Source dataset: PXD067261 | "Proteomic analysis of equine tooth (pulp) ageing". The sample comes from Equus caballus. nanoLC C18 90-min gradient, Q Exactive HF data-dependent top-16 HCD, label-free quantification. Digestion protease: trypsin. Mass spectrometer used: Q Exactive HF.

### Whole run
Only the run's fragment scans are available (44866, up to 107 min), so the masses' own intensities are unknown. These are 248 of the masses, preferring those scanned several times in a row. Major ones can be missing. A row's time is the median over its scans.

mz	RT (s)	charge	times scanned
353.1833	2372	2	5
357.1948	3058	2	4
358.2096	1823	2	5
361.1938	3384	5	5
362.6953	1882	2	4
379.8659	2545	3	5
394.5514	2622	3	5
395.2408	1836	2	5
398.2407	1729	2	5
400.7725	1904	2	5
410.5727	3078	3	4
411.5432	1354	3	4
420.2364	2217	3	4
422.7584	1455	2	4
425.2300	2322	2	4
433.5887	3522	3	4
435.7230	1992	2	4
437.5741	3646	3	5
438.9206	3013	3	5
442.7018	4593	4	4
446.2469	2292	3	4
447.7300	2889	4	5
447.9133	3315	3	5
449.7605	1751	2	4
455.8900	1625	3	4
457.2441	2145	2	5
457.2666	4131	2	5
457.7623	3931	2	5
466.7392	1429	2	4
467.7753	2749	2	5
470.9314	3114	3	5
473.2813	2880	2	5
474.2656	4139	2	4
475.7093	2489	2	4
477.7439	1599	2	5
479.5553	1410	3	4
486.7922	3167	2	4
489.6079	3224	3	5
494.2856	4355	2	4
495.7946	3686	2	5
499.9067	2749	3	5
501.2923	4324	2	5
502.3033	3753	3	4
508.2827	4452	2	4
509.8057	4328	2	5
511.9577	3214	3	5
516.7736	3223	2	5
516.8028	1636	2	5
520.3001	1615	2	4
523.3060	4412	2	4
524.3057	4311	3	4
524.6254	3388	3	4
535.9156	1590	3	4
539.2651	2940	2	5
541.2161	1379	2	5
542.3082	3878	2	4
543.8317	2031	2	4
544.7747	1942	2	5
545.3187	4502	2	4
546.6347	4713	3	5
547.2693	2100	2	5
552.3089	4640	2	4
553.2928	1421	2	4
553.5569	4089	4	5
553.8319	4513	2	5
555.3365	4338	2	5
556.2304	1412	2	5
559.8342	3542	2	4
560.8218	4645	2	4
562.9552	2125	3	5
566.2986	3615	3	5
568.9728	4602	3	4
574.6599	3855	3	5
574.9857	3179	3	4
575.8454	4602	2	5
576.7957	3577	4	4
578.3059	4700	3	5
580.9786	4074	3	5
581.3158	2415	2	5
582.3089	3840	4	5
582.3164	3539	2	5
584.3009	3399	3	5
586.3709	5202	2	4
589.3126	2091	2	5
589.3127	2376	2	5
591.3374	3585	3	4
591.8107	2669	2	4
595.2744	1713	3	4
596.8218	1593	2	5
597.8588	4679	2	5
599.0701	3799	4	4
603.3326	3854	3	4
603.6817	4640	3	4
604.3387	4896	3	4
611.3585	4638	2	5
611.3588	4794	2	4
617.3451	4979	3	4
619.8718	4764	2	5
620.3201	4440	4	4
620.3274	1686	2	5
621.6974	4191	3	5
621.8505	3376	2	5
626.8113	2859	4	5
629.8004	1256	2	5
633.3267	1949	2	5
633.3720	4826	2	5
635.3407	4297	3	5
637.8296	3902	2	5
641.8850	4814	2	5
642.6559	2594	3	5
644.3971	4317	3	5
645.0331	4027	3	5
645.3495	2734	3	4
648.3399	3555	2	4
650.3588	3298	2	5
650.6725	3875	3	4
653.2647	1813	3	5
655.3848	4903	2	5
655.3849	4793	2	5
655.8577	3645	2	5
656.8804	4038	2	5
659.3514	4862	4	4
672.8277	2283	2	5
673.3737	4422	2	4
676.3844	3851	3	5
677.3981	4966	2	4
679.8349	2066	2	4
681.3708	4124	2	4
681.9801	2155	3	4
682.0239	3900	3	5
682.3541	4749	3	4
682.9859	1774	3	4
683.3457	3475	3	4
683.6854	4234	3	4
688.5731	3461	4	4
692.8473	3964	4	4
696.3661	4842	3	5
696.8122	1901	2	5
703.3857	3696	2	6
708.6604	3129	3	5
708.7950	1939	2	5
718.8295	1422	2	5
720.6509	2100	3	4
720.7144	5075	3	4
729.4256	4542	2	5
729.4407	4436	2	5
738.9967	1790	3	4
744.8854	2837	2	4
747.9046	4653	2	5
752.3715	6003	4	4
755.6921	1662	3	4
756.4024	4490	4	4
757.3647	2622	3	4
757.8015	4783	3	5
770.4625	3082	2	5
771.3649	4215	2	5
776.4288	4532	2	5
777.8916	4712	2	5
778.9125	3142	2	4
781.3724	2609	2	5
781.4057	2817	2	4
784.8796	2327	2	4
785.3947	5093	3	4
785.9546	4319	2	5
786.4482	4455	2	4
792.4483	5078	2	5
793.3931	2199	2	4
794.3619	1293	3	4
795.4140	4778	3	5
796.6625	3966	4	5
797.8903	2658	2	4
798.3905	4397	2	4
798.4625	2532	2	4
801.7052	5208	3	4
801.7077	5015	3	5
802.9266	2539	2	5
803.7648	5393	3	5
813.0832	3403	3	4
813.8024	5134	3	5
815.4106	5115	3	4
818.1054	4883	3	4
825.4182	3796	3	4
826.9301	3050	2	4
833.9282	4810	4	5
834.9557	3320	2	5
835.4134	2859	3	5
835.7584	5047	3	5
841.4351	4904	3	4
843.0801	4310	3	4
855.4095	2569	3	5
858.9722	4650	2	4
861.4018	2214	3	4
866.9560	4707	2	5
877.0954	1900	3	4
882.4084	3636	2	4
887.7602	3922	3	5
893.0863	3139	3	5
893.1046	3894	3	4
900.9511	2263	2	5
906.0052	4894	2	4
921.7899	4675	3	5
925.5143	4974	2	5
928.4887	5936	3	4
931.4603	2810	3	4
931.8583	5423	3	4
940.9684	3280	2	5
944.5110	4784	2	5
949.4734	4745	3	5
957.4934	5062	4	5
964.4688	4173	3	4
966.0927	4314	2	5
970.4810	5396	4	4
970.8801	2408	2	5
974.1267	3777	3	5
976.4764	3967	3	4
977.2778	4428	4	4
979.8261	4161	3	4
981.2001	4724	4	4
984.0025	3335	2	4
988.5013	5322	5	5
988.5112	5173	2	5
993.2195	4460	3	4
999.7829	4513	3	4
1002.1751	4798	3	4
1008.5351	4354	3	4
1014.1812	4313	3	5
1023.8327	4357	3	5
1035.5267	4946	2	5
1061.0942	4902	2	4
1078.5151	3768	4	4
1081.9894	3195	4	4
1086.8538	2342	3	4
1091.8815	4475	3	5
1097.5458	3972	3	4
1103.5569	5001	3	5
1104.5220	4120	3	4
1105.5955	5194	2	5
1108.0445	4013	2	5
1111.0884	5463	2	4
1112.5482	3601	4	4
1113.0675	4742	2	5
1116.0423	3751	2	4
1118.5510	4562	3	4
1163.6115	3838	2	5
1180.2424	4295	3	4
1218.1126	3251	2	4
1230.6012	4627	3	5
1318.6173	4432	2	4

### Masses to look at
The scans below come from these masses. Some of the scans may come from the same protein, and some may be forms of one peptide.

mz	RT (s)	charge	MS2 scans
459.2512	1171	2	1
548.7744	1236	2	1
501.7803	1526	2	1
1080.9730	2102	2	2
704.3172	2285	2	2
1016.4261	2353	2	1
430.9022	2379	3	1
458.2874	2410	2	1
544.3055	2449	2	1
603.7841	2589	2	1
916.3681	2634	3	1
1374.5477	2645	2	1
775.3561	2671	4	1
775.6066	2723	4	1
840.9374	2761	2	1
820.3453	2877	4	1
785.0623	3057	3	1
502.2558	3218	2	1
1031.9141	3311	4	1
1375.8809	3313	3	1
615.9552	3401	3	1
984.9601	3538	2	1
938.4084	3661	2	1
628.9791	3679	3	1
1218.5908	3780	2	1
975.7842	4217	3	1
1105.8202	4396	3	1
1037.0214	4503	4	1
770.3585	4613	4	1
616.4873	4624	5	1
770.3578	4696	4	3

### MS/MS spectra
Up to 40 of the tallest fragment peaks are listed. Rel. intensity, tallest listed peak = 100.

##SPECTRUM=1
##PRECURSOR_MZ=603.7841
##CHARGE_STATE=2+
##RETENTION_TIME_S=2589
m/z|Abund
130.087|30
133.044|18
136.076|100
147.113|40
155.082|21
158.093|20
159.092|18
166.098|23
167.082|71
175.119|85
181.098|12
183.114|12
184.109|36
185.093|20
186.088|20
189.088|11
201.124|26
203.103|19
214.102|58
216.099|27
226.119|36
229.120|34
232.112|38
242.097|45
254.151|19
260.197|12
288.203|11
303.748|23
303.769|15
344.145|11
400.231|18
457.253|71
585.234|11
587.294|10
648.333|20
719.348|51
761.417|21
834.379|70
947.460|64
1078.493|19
Candidates:
#1 QMLDDFGPQR (0.99)
Explained peaks: 175.119 = y1 | 400.231 = y3 | 457.253 = y4 | 719.348 = y6 | 834.379 = y7 | 947.460 = y8 | 1078.493 = y9 | 158.093 = y1-17 | 587.294 = y5-17 | 242.097 = b2-18 | 585.234 = b5-18 | 232.112 = a2 | 344.145 = int LDD

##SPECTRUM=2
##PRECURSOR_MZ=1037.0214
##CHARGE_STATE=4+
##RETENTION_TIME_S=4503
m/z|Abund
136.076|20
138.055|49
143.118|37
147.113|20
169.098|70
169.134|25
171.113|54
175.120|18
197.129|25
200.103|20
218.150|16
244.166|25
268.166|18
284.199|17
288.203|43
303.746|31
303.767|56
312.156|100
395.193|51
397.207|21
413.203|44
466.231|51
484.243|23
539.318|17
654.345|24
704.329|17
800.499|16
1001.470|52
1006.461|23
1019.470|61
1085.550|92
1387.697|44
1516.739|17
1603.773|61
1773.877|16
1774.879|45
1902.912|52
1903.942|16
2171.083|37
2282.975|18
Candidates:
#1 GLLSDSMTDVPVDTAVAAQTPAVEGLSEAEEEELRAELAK isolated at M+3 (0.90)
Explained peaks: 147.113 = y1 | 218.150 = y2 | 800.499 = y7 | 1387.697 = y12 | 1516.739 = y13 | 1603.773 = y14 | 1773.877 = y16 | 1902.912 = y17 | 1085.550 = y20^2+ | 171.113 = b2 | 284.199 = b3 | 704.329 = b7 | 1019.470 = b10 | 1001.470 = b10-18 | 143.118 = a2 | 268.166 = int PAV | 312.156 = int DVP | 397.207 = int PAVE | 413.203 = int TDVP | 484.243 = int PVDTA | 1774.879 = y16 isotope

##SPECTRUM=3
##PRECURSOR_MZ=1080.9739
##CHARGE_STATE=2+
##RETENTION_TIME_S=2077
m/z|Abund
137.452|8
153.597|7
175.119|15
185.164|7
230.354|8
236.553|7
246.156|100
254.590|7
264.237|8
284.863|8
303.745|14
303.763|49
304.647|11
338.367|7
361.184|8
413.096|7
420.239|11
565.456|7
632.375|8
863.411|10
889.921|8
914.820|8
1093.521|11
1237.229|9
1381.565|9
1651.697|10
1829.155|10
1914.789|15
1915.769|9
Candidates:
#1 KFTFEEAEEEC[Carbamidomethyl]ENRDAR isolated at M+1 (0.60)
Explained peaks: 175.119 = y1 | 246.156 = y2 | 361.184 = y3 | 1914.789 = b15

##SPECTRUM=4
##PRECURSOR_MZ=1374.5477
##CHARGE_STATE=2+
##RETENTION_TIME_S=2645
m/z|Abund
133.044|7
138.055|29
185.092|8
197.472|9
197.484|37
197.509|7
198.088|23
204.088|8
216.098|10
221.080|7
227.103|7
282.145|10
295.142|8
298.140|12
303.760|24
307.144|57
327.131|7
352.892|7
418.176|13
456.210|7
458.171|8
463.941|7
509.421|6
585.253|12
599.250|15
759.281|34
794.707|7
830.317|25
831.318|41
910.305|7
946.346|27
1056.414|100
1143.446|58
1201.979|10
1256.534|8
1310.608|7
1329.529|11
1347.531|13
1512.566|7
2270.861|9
Candidates:
#1 GGTEPPSSSEMDDNSLSPEAC[Carbamidomethyl]YEC[Carbamidomethyl]K isolated at M+1 (0.90)
Explained peaks: 307.144 = y2 | 599.250 = y4 | 759.281 = y5 | 830.317 = y6 | 1056.414 = y8 | 1143.446 = y9 | 1256.534 = y10 | 1201.979 = y21^2+ | 216.098 = b3 | 418.176 = y3-18 | 198.088 = b3-18 | 327.131 = b4-18 | 185.092 = int PS | 227.103 = int EP | 282.145 = int PPS | 298.140 = int PEA | 456.210 = int PPSSS | 458.171 = int PEAC[Carbamidomethyl] | 585.253 = int PPSSSE | 133.044 = Imm-C(cam) | 831.318 = y6 isotope

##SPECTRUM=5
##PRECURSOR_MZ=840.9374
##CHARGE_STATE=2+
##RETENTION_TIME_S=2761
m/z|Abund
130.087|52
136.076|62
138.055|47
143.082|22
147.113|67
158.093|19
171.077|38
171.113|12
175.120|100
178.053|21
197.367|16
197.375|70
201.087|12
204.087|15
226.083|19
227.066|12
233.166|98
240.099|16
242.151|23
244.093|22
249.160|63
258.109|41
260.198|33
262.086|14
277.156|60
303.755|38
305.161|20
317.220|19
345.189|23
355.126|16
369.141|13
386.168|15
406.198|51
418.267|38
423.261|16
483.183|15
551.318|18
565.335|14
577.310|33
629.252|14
Candidates:
#1 FIQDQQEQIQYLK (0.90)
Explained peaks: 147.113 = y1 | 260.198 = y2 | 423.261 = y3 | 551.318 = y4 | 130.087 = y1-17 | 233.166 = a2 | 386.168 = int QQE | 136.076 = Imm-Y

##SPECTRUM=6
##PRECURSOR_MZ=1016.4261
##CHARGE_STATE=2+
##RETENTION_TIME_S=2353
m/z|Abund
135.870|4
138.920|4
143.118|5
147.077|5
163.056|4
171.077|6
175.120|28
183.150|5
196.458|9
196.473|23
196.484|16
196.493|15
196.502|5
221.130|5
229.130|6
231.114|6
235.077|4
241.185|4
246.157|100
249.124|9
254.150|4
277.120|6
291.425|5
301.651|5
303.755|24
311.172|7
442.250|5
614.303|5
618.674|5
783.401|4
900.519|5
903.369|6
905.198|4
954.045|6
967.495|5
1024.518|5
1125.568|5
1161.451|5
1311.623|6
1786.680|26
Candidates:
#1 FTFEEAEEEC[Carbamidomethyl]ENRDAR (0.60)
Explained peaks: 175.120 = y1 | 246.157 = y2 | 249.124 = b2 | 1786.680 = b14 | 229.130 = y2-17 | 614.303 = y5-17 | 903.369 = y7-17 | 1161.451 = y9-17 | 231.114 = b2-18 | 221.130 = a2 | 277.120 = int FE

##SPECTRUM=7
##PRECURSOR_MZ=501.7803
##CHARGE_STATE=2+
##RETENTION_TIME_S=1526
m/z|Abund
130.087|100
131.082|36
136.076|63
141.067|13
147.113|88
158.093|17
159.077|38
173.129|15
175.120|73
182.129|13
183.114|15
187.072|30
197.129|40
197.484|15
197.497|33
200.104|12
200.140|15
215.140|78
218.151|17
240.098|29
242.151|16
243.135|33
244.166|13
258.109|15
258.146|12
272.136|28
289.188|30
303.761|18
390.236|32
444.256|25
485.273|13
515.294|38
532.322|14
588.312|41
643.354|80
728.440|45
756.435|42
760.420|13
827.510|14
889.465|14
Candidates:
#1 IEQELTAAK (0.99)
Explained peaks: 147.113 = y1 | 218.151 = y2 | 289.188 = y3 | 390.236 = y4 | 760.420 = y7 | 889.465 = y8 | 243.135 = b2 | 130.087 = y1-17 | 200.140 = y2-18 | 215.140 = a2
Likely also present: RSTVAQLVK [z=2] - 444.256 = b4 | 515.294 = b5 | 643.354 = b6 | 756.435 = b7

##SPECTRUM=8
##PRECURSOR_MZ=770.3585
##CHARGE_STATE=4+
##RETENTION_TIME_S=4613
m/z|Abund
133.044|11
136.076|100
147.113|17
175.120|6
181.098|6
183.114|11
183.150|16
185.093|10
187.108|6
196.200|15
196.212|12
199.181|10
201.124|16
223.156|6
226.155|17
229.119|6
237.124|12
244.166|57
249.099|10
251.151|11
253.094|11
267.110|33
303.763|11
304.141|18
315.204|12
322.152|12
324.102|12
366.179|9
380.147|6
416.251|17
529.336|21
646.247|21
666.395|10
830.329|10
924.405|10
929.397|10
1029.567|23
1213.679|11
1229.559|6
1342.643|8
Candidates:
#1 SPHETYDVYC[Carbamidomethyl]YVDHLDGDVFHITAPK (0.90)
Explained peaks: 147.113 = y1 | 244.166 = y2 | 315.204 = y3 | 416.251 = y4 | 529.336 = y5 | 666.395 = y6 | 185.093 = b2 | 322.152 = b3 | 830.329 = b7 | 929.397 = b8 | 226.155 = y2-18 | 304.141 = b3-18 | 201.124 = int LD-28 | 223.156 = int HL-28 | 229.119 = int LD | 249.099 = int HE-18 | 251.151 = int HL | 253.094 = int DH | 267.110 = int HE | 324.102 = int YC[Carbamidomethyl] | 366.179 = int DHL | 380.147 = int TYD | 133.044 = Imm-C(cam) | 136.076 = Imm-Y

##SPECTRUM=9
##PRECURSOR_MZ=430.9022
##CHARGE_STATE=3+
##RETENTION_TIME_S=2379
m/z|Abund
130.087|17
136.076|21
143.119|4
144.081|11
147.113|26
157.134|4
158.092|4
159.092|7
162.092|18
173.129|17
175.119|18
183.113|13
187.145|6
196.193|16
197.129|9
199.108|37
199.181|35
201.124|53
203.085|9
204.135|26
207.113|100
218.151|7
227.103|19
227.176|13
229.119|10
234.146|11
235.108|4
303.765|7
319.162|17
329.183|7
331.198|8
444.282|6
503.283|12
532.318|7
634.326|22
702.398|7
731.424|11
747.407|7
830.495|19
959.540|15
Candidates:
#1 SFPEVMRPISK (0.99)
Explained peaks: 147.113 = y1 | 234.146 = y2 | 444.282 = y4 | 731.424 = y6 | 830.495 = y7 | 959.540 = y8 | 235.108 = b2 | 130.087 = y1-17 | 207.113 = a2

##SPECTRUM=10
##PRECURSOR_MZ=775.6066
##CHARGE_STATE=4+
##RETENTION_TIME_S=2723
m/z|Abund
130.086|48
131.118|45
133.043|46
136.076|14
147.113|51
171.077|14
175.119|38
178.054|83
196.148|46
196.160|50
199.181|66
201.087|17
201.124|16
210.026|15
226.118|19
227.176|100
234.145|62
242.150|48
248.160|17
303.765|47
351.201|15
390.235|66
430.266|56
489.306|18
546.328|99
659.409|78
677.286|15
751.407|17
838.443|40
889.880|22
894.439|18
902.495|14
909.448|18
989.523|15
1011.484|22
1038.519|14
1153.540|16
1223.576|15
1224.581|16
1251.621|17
Candidates:
#1 SGNC[Carbamidomethyl]YLDVRPRGDN[Deamidated]GDTAC[Carbamidomethyl]SNEIGVGVSK isolated at M+1 (0.75)
#2 SGN[Deamidated]C[Carbamidomethyl]YLDVRPRGDNGDTAC[Carbamidomethyl]SNEIGVGVSK isolated at M+1 (0.10)
Explained peaks (top candidate): 147.113 = y1 | 234.145 = y2 | 390.235 = y4 | 489.306 = y5 | 546.328 = y6 | 659.409 = y7 | 902.495 = y9 | 989.523 = y10 | 130.086 = y1-17 | 133.043 = Imm-C(cam) | 136.076 = Imm-Y

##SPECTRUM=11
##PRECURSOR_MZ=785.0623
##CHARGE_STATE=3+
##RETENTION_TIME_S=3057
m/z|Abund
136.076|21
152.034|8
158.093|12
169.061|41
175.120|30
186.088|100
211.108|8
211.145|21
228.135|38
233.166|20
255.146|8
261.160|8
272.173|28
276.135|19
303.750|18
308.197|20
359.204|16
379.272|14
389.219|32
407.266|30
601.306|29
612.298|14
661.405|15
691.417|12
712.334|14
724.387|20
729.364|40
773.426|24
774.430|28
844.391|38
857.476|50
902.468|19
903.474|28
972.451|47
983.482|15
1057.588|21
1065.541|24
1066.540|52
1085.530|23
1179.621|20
Candidates:
#1 GQVPPLVTTDC[Carbamidomethyl]VIQDQGNASPR isolated at M+1 (0.90)
Explained peaks: 175.120 = y1 | 272.173 = y2 | 359.204 = y3 | 601.306 = y6 | 729.364 = y7 | 844.391 = y8 | 972.451 = y9 | 1085.530 = y10 | 186.088 = b2 | 691.417 = b7 | 255.146 = y2-17 | 712.334 = y7-17 | 169.061 = b2-17 | 158.093 = a2 | 211.145 = int PL | 228.135 = int QV | 308.197 = int PPL | 407.266 = int VPPL

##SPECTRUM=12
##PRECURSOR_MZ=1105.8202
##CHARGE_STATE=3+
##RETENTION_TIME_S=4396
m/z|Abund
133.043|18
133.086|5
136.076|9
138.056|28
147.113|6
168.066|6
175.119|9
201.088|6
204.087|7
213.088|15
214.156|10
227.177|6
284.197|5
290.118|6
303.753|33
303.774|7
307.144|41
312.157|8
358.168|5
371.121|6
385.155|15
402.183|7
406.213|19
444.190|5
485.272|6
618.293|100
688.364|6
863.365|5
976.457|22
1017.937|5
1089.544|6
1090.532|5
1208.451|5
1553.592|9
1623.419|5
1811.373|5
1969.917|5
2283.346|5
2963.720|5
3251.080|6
Candidates:
#1 QIC[Carbamidomethyl]PYGSGIIVAIDDSAVDMDEC[Carbamidomethyl]GEPDVC[Carbamidomethyl]K isolated at M+2 (0.90)
Explained peaks: 147.113 = y1 | 307.144 = y2 | 406.213 = y3 | 618.293 = y5 | 1208.451 = y10 | 1553.592 = y13 | 402.183 = b3 | 863.365 = b8 | 976.457 = b9 | 1089.544 = b10 | 290.118 = y2-17 | 385.155 = b3-17 | 214.156 = a2 | 213.088 = int PD | 227.177 = int II | 284.197 = int GII | 312.157 = int PDV | 133.043 = Imm-C(cam) | 136.076 = Imm-Y

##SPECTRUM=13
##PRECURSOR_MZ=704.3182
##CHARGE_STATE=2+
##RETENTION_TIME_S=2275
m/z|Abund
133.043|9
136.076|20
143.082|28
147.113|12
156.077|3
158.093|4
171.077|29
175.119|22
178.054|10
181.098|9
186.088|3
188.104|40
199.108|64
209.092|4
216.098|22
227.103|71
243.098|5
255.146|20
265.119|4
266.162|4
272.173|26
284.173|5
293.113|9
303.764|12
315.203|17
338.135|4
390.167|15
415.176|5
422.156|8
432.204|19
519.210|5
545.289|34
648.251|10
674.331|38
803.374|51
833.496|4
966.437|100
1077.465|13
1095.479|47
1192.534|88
Candidates:
#1 NTPEYEELC[Carbamidomethyl]PR (0.99)
Explained peaks: 175.119 = y1 | 272.173 = y2 | 432.204 = y3 | 545.289 = y4 | 674.331 = y5 | 803.374 = y6 | 966.437 = y7 | 1095.479 = y8 | 1192.534 = y9 | 216.098 = b2 | 158.093 = y1-17 | 255.146 = y2-17 | 415.176 = y3-17 | 1077.465 = y8-18 | 188.104 = a2 | 181.098 = int TP-18 | 199.108 = int TP | 209.092 = int PE-18 | 227.103 = int PE | 265.119 = int EY-28 | 293.113 = int EY | 390.167 = int PEY | 422.156 = int EYE | 519.210 = int PEYE | 648.251 = int PEYEE | 133.043 = Imm-C(cam) | 136.076 = Imm-Y

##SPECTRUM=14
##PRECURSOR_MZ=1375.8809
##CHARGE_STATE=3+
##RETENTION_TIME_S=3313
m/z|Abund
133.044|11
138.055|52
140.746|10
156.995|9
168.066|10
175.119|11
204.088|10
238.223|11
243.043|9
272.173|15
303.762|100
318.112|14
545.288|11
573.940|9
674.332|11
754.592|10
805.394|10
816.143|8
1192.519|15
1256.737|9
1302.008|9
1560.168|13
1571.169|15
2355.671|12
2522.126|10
Candidates:
#1 MDAC[Carbamidomethyl]C[Carbamidomethyl]C[Carbamidomethyl]SVGAAWGTEEC[Carbamidomethyl]EEC[Carbamidomethyl]PVRN[Deamidated]TPEYEELC[Carbamidomethyl]PR isolated at M+2 (0.30)
#2 MDAC[Carbamidomethyl]C[Carbamidomethyl]C[Carbamidomethyl]SVGAAWGTEEC[Carbamidomethyl]EEC[Carbamidomethyl]PVRNTPEYEELC[Carbamidomethyl]PR isolated at M+3 (0.30)
Explained peaks (top candidate): 175.119 = y1 | 272.173 = y2 | 545.288 = y4 | 674.332 = y5 | 318.112 = b3 | 133.044 = Imm-C(cam)

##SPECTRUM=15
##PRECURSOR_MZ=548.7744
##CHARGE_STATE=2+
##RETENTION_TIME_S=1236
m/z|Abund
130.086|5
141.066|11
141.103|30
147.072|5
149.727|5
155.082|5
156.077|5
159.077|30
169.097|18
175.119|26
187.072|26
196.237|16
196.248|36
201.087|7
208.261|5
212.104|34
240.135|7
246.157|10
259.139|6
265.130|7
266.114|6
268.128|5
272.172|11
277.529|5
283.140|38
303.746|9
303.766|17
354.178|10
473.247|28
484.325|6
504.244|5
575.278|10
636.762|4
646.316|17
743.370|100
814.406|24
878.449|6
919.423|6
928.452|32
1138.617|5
Candidates:
#1 APNAPAAEEAR (0.99)
Explained peaks: 175.119 = y1 | 246.157 = y2 | 504.244 = y4 | 575.278 = y5 | 646.316 = y6 | 743.370 = y7 | 814.406 = y8 | 928.452 = y9 | 169.097 = b2 | 283.140 = b3 | 354.178 = b4 | 265.130 = b3-18 | 266.114 = b3-17 | 141.103 = a2 | 201.087 = int AE | 212.104 = int PN | 240.135 = int APA

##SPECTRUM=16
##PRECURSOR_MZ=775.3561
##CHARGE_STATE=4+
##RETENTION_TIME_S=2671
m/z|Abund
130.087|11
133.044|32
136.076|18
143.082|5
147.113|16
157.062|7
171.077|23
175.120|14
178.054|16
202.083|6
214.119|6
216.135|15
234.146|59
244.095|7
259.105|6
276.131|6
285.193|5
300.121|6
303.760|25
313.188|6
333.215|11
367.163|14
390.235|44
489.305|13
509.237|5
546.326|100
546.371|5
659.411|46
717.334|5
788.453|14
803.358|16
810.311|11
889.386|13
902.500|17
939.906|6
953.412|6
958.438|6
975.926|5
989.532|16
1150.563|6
Candidates:
#1 SGNC[Carbamidomethyl]YLDVRPRGDN[Deamidated]GDTAC[Carbamidomethyl]SNEIGVGVSK (0.90)
Explained peaks: 147.113 = y1 | 234.146 = y2 | 333.215 = y3 | 390.235 = y4 | 489.305 = y5 | 546.326 = y6 | 659.411 = y7 | 788.453 = y8 | 902.500 = y9 | 989.532 = y10 | 259.105 = b3 | 810.311 = b7 | 803.358 = b14^2+ | 889.386 = b16^2+ | 939.906 = b17^2+ | 130.087 = y1-17 | 216.135 = y2-18 | 202.083 = int SN | 214.119 = int GVG | 244.095 = int NE | 313.188 = int GVGV | 133.044 = Imm-C(cam) | 136.076 = Imm-Y

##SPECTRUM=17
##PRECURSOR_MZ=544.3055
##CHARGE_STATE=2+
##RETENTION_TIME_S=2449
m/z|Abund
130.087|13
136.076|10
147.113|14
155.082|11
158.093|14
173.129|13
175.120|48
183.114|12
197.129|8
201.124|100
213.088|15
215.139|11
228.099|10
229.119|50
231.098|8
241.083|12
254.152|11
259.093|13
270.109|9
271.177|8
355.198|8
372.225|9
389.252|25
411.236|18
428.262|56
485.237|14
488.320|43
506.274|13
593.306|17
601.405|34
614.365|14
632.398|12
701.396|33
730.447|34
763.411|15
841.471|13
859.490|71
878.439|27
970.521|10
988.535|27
Candidates:
#1 VEEEIVTLR (0.99)
Explained peaks: 175.120 = y1 | 389.252 = y3 | 488.320 = y4 | 601.405 = y5 | 730.447 = y6 | 859.490 = y7 | 988.535 = y8 | 229.119 = b2 | 158.093 = y1-17 | 271.177 = y2-17 | 372.225 = y3-17 | 970.521 = y8-18 | 201.124 = a2 | 197.129 = int TL-18 | 215.139 = int TL | 231.098 = int EE-28 | 241.083 = int EE-18 | 259.093 = int EE

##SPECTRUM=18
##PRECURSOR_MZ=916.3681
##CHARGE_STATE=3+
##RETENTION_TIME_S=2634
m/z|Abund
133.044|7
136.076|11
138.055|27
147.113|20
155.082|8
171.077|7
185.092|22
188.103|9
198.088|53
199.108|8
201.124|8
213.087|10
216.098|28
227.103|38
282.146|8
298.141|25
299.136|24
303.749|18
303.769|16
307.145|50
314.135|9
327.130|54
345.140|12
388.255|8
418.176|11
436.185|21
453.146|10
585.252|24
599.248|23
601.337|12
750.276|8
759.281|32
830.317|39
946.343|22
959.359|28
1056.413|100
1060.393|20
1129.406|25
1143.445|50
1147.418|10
Candidates:
#1 GGTEPPSSSEMDDNSLSPEAC[Carbamidomethyl]YEC[Carbamidomethyl]K (0.90)
Explained peaks: 147.113 = y1 | 307.145 = y2 | 436.185 = y3 | 599.248 = y4 | 759.281 = y5 | 830.317 = y6 | 959.359 = y7 | 1056.413 = y8 | 1143.445 = y9 | 216.098 = b3 | 345.140 = b4 | 418.176 = y3-18 | 198.088 = b3-18 | 327.130 = b4-18 | 188.103 = a3 | 185.092 = int PS | 199.108 = int EP-28 | 201.124 = int SL | 227.103 = int EP | 282.146 = int PPS | 298.141 = int PEA | 314.135 = int SPE | 453.146 = int C[Carbamidomethyl]YE | 585.252 = int PPSSSE | 750.276 = int PEAC[Carbamidomethyl]YE | 133.044 = Imm-C(cam) | 136.076 = Imm-Y

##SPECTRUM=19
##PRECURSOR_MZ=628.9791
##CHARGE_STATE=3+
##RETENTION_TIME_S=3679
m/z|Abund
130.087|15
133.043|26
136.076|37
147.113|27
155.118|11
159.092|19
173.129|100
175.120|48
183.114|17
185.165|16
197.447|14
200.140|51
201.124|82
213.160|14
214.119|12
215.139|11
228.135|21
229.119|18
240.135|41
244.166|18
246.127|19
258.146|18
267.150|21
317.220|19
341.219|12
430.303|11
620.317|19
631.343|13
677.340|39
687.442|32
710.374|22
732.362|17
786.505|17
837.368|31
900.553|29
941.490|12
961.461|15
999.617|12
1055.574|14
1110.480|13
Candidates:
#1 NLIGTYIC[Carbamidomethyl]IC[Carbamidomethyl]GPGYQR (0.90)
Explained peaks: 175.120 = y1 | 620.317 = y5 | 677.340 = y6 | 837.368 = y7 | 1110.480 = y9 | 228.135 = b2 | 341.219 = b3 | 200.140 = a2 | 133.043 = Imm-C(cam) | 136.076 = Imm-Y

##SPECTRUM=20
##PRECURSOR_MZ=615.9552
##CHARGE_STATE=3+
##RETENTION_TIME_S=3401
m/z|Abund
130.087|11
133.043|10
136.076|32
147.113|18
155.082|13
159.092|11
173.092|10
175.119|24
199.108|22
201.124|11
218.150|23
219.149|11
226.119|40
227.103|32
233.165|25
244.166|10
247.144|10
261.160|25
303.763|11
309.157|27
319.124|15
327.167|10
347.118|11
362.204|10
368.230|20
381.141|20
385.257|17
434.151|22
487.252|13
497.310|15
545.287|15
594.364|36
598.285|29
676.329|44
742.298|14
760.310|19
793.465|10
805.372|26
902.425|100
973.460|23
Candidates:
#1 C[Carbamidomethyl]WSPGATIAPEMC[Carbamidomethyl]PIR (0.99)
Explained peaks: 175.119 = y1 | 385.257 = y3 | 545.287 = y4 | 676.329 = y5 | 805.372 = y6 | 902.425 = y7 | 973.460 = y8 | 347.118 = b2 | 434.151 = b3 | 760.310 = b7 | 368.230 = y3-17 | 742.298 = b7-18 | 133.043 = a1 | 319.124 = a2 | 155.082 = int PG | 173.092 = int AT | 199.108 = int PE-28 | 226.119 = int PGA | 227.103 = int PE | 327.167 = int PGAT | 159.092 = Imm-W

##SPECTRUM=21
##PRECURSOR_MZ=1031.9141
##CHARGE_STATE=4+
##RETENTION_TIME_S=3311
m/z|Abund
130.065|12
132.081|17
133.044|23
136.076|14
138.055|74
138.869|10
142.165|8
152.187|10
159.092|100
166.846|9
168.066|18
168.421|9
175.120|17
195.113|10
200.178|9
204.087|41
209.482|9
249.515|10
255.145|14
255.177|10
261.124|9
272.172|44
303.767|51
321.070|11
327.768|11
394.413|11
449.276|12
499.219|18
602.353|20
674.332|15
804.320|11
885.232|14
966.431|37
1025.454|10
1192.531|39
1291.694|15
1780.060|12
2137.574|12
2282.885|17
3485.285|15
Candidates:
#1 MDAC[Carbamidomethyl]C[Carbamidomethyl]C[Carbamidomethyl]SVGAAWGTEEC[Carbamidomethyl]EEC[Carbamidomethyl]PVRN[Deamidated]TPEYEELC[Carbamidomethyl]PR isolated at M+1 (0.35)
#2 MDAC[Carbamidomethyl]C[Carbamidomethyl]C[Carbamidomethyl]SVGAAWGTEEC[Carbamidomethyl]EEC[Carbamidomethyl]PVRNTPEYEELC[Carbamidomethyl]PR isolated at M+2 (0.20)
Explained peaks (top candidate): 175.120 = y1 | 272.172 = y2 | 674.332 = y5 | 966.431 = y7 | 1192.531 = y9 | 1025.454 = y16^2+ | 885.232 = b7 | 255.145 = y2-17 | 133.044 = Imm-C(cam) | 136.076 = Imm-Y | 159.092 = Imm-W

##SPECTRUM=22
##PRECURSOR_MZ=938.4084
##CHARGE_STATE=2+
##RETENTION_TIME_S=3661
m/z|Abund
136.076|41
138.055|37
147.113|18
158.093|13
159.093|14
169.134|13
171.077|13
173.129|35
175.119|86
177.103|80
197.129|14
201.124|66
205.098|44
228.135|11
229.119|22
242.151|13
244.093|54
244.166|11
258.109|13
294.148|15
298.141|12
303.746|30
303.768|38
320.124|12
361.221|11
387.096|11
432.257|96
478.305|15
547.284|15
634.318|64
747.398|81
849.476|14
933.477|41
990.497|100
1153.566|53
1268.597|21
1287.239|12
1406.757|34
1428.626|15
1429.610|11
Candidates:
#1 GFDQC[Carbamidomethyl]DYGWLSDASVR (0.99)
Explained peaks: 175.119 = y1 | 361.221 = y3 | 432.257 = y4 | 547.284 = y5 | 634.318 = y6 | 747.398 = y7 | 933.477 = y8 | 990.497 = y9 | 1153.566 = y10 | 1268.597 = y11 | 1428.626 = y12 | 205.098 = b2 | 320.124 = b3 | 158.093 = y1-17 | 177.103 = a2 | 173.129 = int LS-28 | 201.124 = int LS | 244.093 = int DQ | 136.076 = Imm-Y | 159.093 = Imm-W

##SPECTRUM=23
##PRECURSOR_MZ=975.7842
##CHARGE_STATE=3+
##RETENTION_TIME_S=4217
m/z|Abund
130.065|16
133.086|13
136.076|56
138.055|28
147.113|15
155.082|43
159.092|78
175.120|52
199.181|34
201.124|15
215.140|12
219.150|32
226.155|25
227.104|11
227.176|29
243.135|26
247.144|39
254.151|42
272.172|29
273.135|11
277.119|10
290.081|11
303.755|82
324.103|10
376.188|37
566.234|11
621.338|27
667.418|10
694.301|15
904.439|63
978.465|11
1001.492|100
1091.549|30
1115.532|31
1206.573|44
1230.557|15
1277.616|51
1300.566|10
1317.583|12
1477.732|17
Candidates:
#1 ILYC[Carbamidomethyl]ELDGENVNWSDNPPLC[Carbamidomethyl]EVMR isolated at M+2 (0.85)
Explained peaks: 175.120 = y1 | 694.301 = y5 | 904.439 = y7 | 1001.492 = y8 | 1115.532 = y9 | 1230.557 = y10 | 1317.583 = y11 | 227.176 = b2 | 1300.566 = y11-17 | 199.181 = a2 | 215.140 = int EL-28 | 243.135 = int EL | 290.081 = int C[Carbamidomethyl]E | 324.103 = int YC[Carbamidomethyl] | 136.076 = Imm-Y | 159.092 = Imm-W

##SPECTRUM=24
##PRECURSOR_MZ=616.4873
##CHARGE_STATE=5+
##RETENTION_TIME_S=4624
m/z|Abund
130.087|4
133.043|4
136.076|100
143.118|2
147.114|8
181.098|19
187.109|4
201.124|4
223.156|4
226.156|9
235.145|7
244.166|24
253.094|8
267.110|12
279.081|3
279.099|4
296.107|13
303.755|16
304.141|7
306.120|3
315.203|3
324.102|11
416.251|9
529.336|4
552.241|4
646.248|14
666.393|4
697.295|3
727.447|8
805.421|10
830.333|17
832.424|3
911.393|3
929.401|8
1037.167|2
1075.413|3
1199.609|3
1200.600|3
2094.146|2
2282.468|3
Same neutral mass as scan 8, in a different charge state and at about the same time. Shared peaks include scan 8's b7, b8, y1, y2, y3, y4, y5 and y6.
Candidates:
#1 SPHETYDVYC[Carbamidomethyl]YVDHLDGDVFHITAPK (0.90)
Explained peaks: 147.114 = y1 | 244.166 = y2 | 315.203 = y3 | 416.251 = y4 | 529.336 = y5 | 666.393 = y6 | 1199.609 = y11 | 832.424 = y15^2+ | 552.241 = b5 | 830.333 = b7 | 929.401 = b8 | 130.087 = y1-17 | 226.156 = y2-18 | 304.141 = b3-18 | 697.295 = b6-18 | 911.393 = b8-18 | 253.094 = int DH | 267.110 = int HE | 279.099 = int YD | 296.107 = int YC[Carbamidomethyl]-28 | 324.102 = int YC[Carbamidomethyl] | 133.043 = Imm-C(cam) | 136.076 = Imm-Y

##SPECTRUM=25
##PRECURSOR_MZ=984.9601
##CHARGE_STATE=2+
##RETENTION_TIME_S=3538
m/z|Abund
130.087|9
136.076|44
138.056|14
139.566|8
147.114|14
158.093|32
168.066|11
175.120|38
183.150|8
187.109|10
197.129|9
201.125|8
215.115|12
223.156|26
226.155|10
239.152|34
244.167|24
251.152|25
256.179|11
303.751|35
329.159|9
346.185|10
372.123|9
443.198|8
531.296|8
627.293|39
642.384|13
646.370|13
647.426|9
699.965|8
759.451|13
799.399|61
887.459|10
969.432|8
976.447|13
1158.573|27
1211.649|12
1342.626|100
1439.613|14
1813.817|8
Candidates:
#1 C[Pyro-carbamidomethyl]IDVRPGYC[Carbamidomethyl]YTALANGR (0.40)
Explained peaks: 175.120 = y1 | 346.185 = y3 | 1342.626 = y12 | 799.399 = y14^2+ | 372.123 = b3 | 627.293 = b5 | 1439.613 = b12 | 158.093 = y1-17 | 215.115 = y2-17 | 329.159 = y3-17 | 976.447 = precursor-17^2+ | 256.179 = int VR | 136.076 = Imm-Y

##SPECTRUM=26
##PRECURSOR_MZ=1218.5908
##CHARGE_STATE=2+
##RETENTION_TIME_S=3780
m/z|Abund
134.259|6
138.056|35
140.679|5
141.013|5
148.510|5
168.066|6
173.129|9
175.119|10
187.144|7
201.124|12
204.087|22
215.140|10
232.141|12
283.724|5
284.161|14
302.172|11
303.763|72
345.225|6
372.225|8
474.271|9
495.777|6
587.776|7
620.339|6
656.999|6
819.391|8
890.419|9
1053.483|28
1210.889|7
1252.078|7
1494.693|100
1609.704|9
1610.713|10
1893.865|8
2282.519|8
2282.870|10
Candidates:
#1 TVTLQGNLDPC[Carbamidomethyl]ALYASEEEIGR (0.99)
Explained peaks: 175.119 = y1 | 232.141 = y2 | 345.225 = y3 | 474.271 = y4 | 819.391 = y7 | 890.419 = y8 | 1053.483 = y9 | 1494.693 = y13 | 1609.704 = y14 | 1893.865 = y17 | 201.124 = b2 | 302.172 = b3 | 284.161 = b3-18 | 173.129 = a2 | 187.144 = int TL-28 | 215.140 = int TL | 1610.713 = y14 isotope

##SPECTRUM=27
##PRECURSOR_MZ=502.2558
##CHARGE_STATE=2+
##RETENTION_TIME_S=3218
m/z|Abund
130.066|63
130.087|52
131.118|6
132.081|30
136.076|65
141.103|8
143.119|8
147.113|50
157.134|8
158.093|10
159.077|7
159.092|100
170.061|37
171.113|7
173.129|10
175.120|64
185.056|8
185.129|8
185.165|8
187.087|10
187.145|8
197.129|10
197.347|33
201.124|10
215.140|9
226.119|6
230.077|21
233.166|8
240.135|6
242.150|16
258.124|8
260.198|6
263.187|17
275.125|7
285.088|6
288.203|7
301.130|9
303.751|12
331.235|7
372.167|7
Candidates:
#1 WDAWNALK (0.90)
Explained peaks: 147.113 = y1 | 260.198 = y2 | 331.235 = y3 | 130.087 = y1-17 | 372.167 = int AWN | 159.092 = Imm-W

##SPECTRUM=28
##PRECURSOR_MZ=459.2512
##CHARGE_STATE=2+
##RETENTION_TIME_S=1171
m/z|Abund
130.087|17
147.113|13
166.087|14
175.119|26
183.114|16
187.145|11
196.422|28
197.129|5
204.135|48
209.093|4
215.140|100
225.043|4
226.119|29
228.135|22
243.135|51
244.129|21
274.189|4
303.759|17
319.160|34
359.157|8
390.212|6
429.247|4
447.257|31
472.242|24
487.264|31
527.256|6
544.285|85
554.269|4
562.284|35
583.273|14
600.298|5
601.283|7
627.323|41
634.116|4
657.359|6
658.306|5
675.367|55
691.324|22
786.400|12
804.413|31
Candidates:
#1 IELDKN[Deamidated]GK (0.99)
Explained peaks: 147.113 = y1 | 204.135 = y2 | 319.160 = y3 | 447.257 = y4 | 562.284 = y5 | 675.367 = y6 | 804.413 = y7 | 243.135 = b2 | 130.087 = y1-17 | 429.247 = y4-18 | 657.359 = y6-18 | 786.400 = y7-18 | 215.140 = a2 | 244.129 = int DK | 359.157 = int DKN[Deamidated] | 472.242 = int LDKN[Deamidated]

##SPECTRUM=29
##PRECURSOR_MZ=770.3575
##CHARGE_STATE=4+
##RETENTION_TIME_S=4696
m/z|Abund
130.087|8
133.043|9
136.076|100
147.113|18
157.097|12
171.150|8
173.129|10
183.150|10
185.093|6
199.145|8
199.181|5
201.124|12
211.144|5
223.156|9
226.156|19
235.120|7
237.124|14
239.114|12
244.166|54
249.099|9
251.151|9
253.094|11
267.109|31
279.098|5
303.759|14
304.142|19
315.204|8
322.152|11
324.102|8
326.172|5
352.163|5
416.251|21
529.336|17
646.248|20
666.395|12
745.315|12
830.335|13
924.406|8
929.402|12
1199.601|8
Same neutral mass as scan 24, in a different charge state. The peaks in common include that scan's b8, y1, y2, y3, y4, y5, y6 and y11.
Candidates:
#1 SPHETYDVYC[Carbamidomethyl]YVDHLDGDVFHITAPK (0.90)
Explained peaks: 147.113 = y1 | 244.166 = y2 | 315.204 = y3 | 416.251 = y4 | 529.336 = y5 | 666.395 = y6 | 1199.601 = y11 | 185.093 = b2 | 322.152 = b3 | 830.335 = b7 | 929.402 = b8 | 130.087 = y1-17 | 226.156 = y2-18 | 304.142 = b3-18 | 157.097 = a2 | 223.156 = int HL-28 | 235.120 = int PH | 239.114 = int HE-28 | 249.099 = int HE-18 | 251.151 = int HL | 253.094 = int DH | 267.109 = int HE | 279.098 = int YD | 324.102 = int YC[Carbamidomethyl] | 352.163 = int VDH | 133.043 = Imm-C(cam) | 136.076 = Imm-Y

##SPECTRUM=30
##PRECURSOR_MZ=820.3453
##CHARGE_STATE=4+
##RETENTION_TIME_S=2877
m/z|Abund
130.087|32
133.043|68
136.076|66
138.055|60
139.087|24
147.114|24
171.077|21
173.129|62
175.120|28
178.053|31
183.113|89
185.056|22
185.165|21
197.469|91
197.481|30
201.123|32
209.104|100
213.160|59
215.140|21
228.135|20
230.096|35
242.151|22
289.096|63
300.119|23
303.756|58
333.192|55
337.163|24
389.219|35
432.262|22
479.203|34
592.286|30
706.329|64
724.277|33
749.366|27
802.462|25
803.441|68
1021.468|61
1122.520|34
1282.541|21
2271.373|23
Candidates:
#1 C[Carbamidomethyl]PPGFTQHHTSC[Carbamidomethyl]IDNNEC[Carbamidomethyl]TSDINLC[Carbamidomethyl]GSR isolated at M+1 (0.60)
#2 C[Carbamidomethyl]PPGFTQHHTSC[Carbamidomethyl]IDN[Deamidated]NEC[Carbamidomethyl]TSDINLC[Carbamidomethyl]GSR (0.15)
#3 C[Carbamidomethyl]PPGFTQHHTSC[Carbamidomethyl]IDNN[Deamidated]EC[Carbamidomethyl]TSDINLC[Carbamidomethyl]GSR (0.10)
Explained peaks (top candidate): 175.120 = y1 | 479.203 = y4 | 592.286 = y5 | 706.329 = y6 | 1021.468 = y9 | 1122.520 = y10 | 1282.541 = y11 | 133.043 = a1 | 230.096 = a2

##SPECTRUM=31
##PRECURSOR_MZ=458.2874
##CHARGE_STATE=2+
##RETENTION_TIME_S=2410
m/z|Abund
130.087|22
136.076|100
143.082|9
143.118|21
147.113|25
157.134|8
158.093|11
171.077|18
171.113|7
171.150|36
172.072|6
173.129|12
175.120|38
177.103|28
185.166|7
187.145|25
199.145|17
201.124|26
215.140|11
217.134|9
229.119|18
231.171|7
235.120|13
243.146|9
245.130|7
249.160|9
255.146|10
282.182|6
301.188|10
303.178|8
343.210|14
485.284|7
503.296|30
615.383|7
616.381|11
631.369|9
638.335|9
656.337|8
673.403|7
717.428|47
Candidates:
#1 VVTLSLAGR (0.99)
Explained peaks: 175.120 = y1 | 303.178 = y3 | 503.296 = y5 | 616.381 = y6 | 717.428 = y7 | 199.145 = b2 | 158.093 = y1-17 | 485.284 = y5-18 | 243.146 = y5-18^2+ | 282.182 = b3-18 | 171.150 = a2

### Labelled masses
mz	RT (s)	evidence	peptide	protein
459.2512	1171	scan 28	IELDKN[Deamidated]GK	VCAN
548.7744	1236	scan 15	APNAPAAEEAR	AK2
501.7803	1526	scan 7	IEQELTAAK	CHMP4B
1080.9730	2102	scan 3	KFTFEEAEEEC[Carbamidomethyl]ENRDAR isolated at M+1 (uncertain)	VCAN, if the peptide is right
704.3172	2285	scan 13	NTPEYEELC[Carbamidomethyl]PR	FBN1
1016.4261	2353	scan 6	FTFEEAEEEC[Carbamidomethyl]ENRDAR (uncertain)	VCAN, if the peptide is right
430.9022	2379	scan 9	SFPEVMRPISK	VCAN
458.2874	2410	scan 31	VVTLSLAGR	CPNE2
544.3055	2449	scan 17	VEEEIVTLR	TPD52 like 2 (A0A9L0RZY2)
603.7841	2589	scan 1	QMLDDFGPQR	UROD
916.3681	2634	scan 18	GGTEPPSSSEMDDNSLSPEAC[Carbamidomethyl]YEC[Carbamidomethyl]K	FBN1
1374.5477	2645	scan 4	GGTEPPSSSEMDDNSLSPEAC[Carbamidomethyl]YEC[Carbamidomethyl]K isolated at M+1	FBN1
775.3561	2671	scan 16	SGNC[Carbamidomethyl]YLDVRPRGDN[Deamidated]GDTAC[Carbamidomethyl]SNEIGVGVSK	FBN1
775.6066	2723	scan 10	SGNC[Carbamidomethyl]YLDVRPRGDN[Deamidated]GDTAC[Carbamidomethyl]SNEIGVGVSK isolated at M+1 (uncertain)	FBN1
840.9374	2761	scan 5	FIQDQQEQIQYLK	RAD50
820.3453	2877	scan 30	C[Carbamidomethyl]PPGFTQHHTSC[Carbamidomethyl]IDNNEC[Carbamidomethyl]TSDINLC[Carbamidomethyl]GSR isolated at M+1 (uncertain)	FBN1
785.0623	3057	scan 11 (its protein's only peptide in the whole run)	GQVPPLVTTDC[Carbamidomethyl]VIQDQGNASPR isolated at M+1	SEC24D (rests on one peptide)
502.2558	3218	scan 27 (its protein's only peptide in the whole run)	WDAWNALK	DBI (rests on one peptide)
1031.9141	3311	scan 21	MDAC[Carbamidomethyl]C[Carbamidomethyl]C[Carbamidomethyl]SVGAAWGTEEC[Carbamidomethyl]EEC[Carbamidomethyl]PVRN[Deamidated]TPEYEELC[Carbamidomethyl]PR isolated at M+1 (only a guess)	FBN1, if the peptide is right
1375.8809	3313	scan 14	MDAC[Carbamidomethyl]C[Carbamidomethyl]C[Carbamidomethyl]SVGAAWGTEEC[Carbamidomethyl]EEC[Carbamidomethyl]PVRN[Deamidated]TPEYEELC[Carbamidomethyl]PR isolated at M+2 (only a guess)	FBN1, if the peptide is right
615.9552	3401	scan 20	C[Carbamidomethyl]WSPGATIAPEMC[Carbamidomethyl]PIR	FBN1
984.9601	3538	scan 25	C[Pyro-carbamidomethyl]IDVRPGYC[Carbamidomethyl]YTALANGR (only a guess)	FBN1, if the peptide is right
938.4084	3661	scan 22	GFDQC[Carbamidomethyl]DYGWLSDASVR	VCAN
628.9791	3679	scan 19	NLIGTYIC[Carbamidomethyl]IC[Carbamidomethyl]GPGYQR	FBN1
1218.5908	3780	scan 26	TVTLQGNLDPC[Carbamidomethyl]ALYASEEEIGR	UROD
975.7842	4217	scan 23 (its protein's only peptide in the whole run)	ILYC[Carbamidomethyl]ELDGENVNWSDNPPLC[Carbamidomethyl]EVMR isolated at M+2	Membrane cofactor protein (A0A3Q2HHC7) (rests on one peptide)
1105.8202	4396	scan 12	QIC[Carbamidomethyl]PYGSGIIVAIDDSAVDMDEC[Carbamidomethyl]GEPDVC[Carbamidomethyl]K isolated at M+2	FBN1
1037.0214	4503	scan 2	GLLSDSMTDVPVDTAVAAQTPAVEGLSEAEEEELRAELAK isolated at M+3	TPD52 like 2 (A0A9L0RZY2)
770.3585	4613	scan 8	SPHETYDVYC[Carbamidomethyl]YVDHLDGDVFHITAPK	VCAN
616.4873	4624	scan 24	SPHETYDVYC[Carbamidomethyl]YVDHLDGDVFHITAPK	VCAN
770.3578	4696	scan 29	SPHETYDVYC[Carbamidomethyl]YVDHLDGDVFHITAPK	VCAN

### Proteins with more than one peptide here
- Scans 1 and 26: 2 peptides of Uroporphyrinogen decarboxylase (UROD, A0A3Q2I0X0). These scans cover residues 390-411 and 415-424 of its 459 residues.
- Scans 2 and 17: 2 peptides of TPD52 like 2 (A0A9L0RZY2). These scans cover residues 16-64 of its 288 residues.
- Scans 4, 10, 12, 13, 16, 18, 19, 20 and 30: 7 peptides of Fibrillin-1 (FBN1, F7CKI7). These scans cover residues 365-380, 1003-1013, 1534-1562, 2112-2141, 2270-2285, 2514-2541 and 2698-2722 of its 2874 residues. Scans 14, 21 and 25 may belong here too.
- Scans 8, 9, 22, 24, 28 and 29: 4 peptides of Versican core protein (VCAN, A0A5F5PVK6). These scans cover residues 70-77, 235-260, 291-306 and 2243-2253 of its 3400 residues. Scans 3 and 6 may belong here too.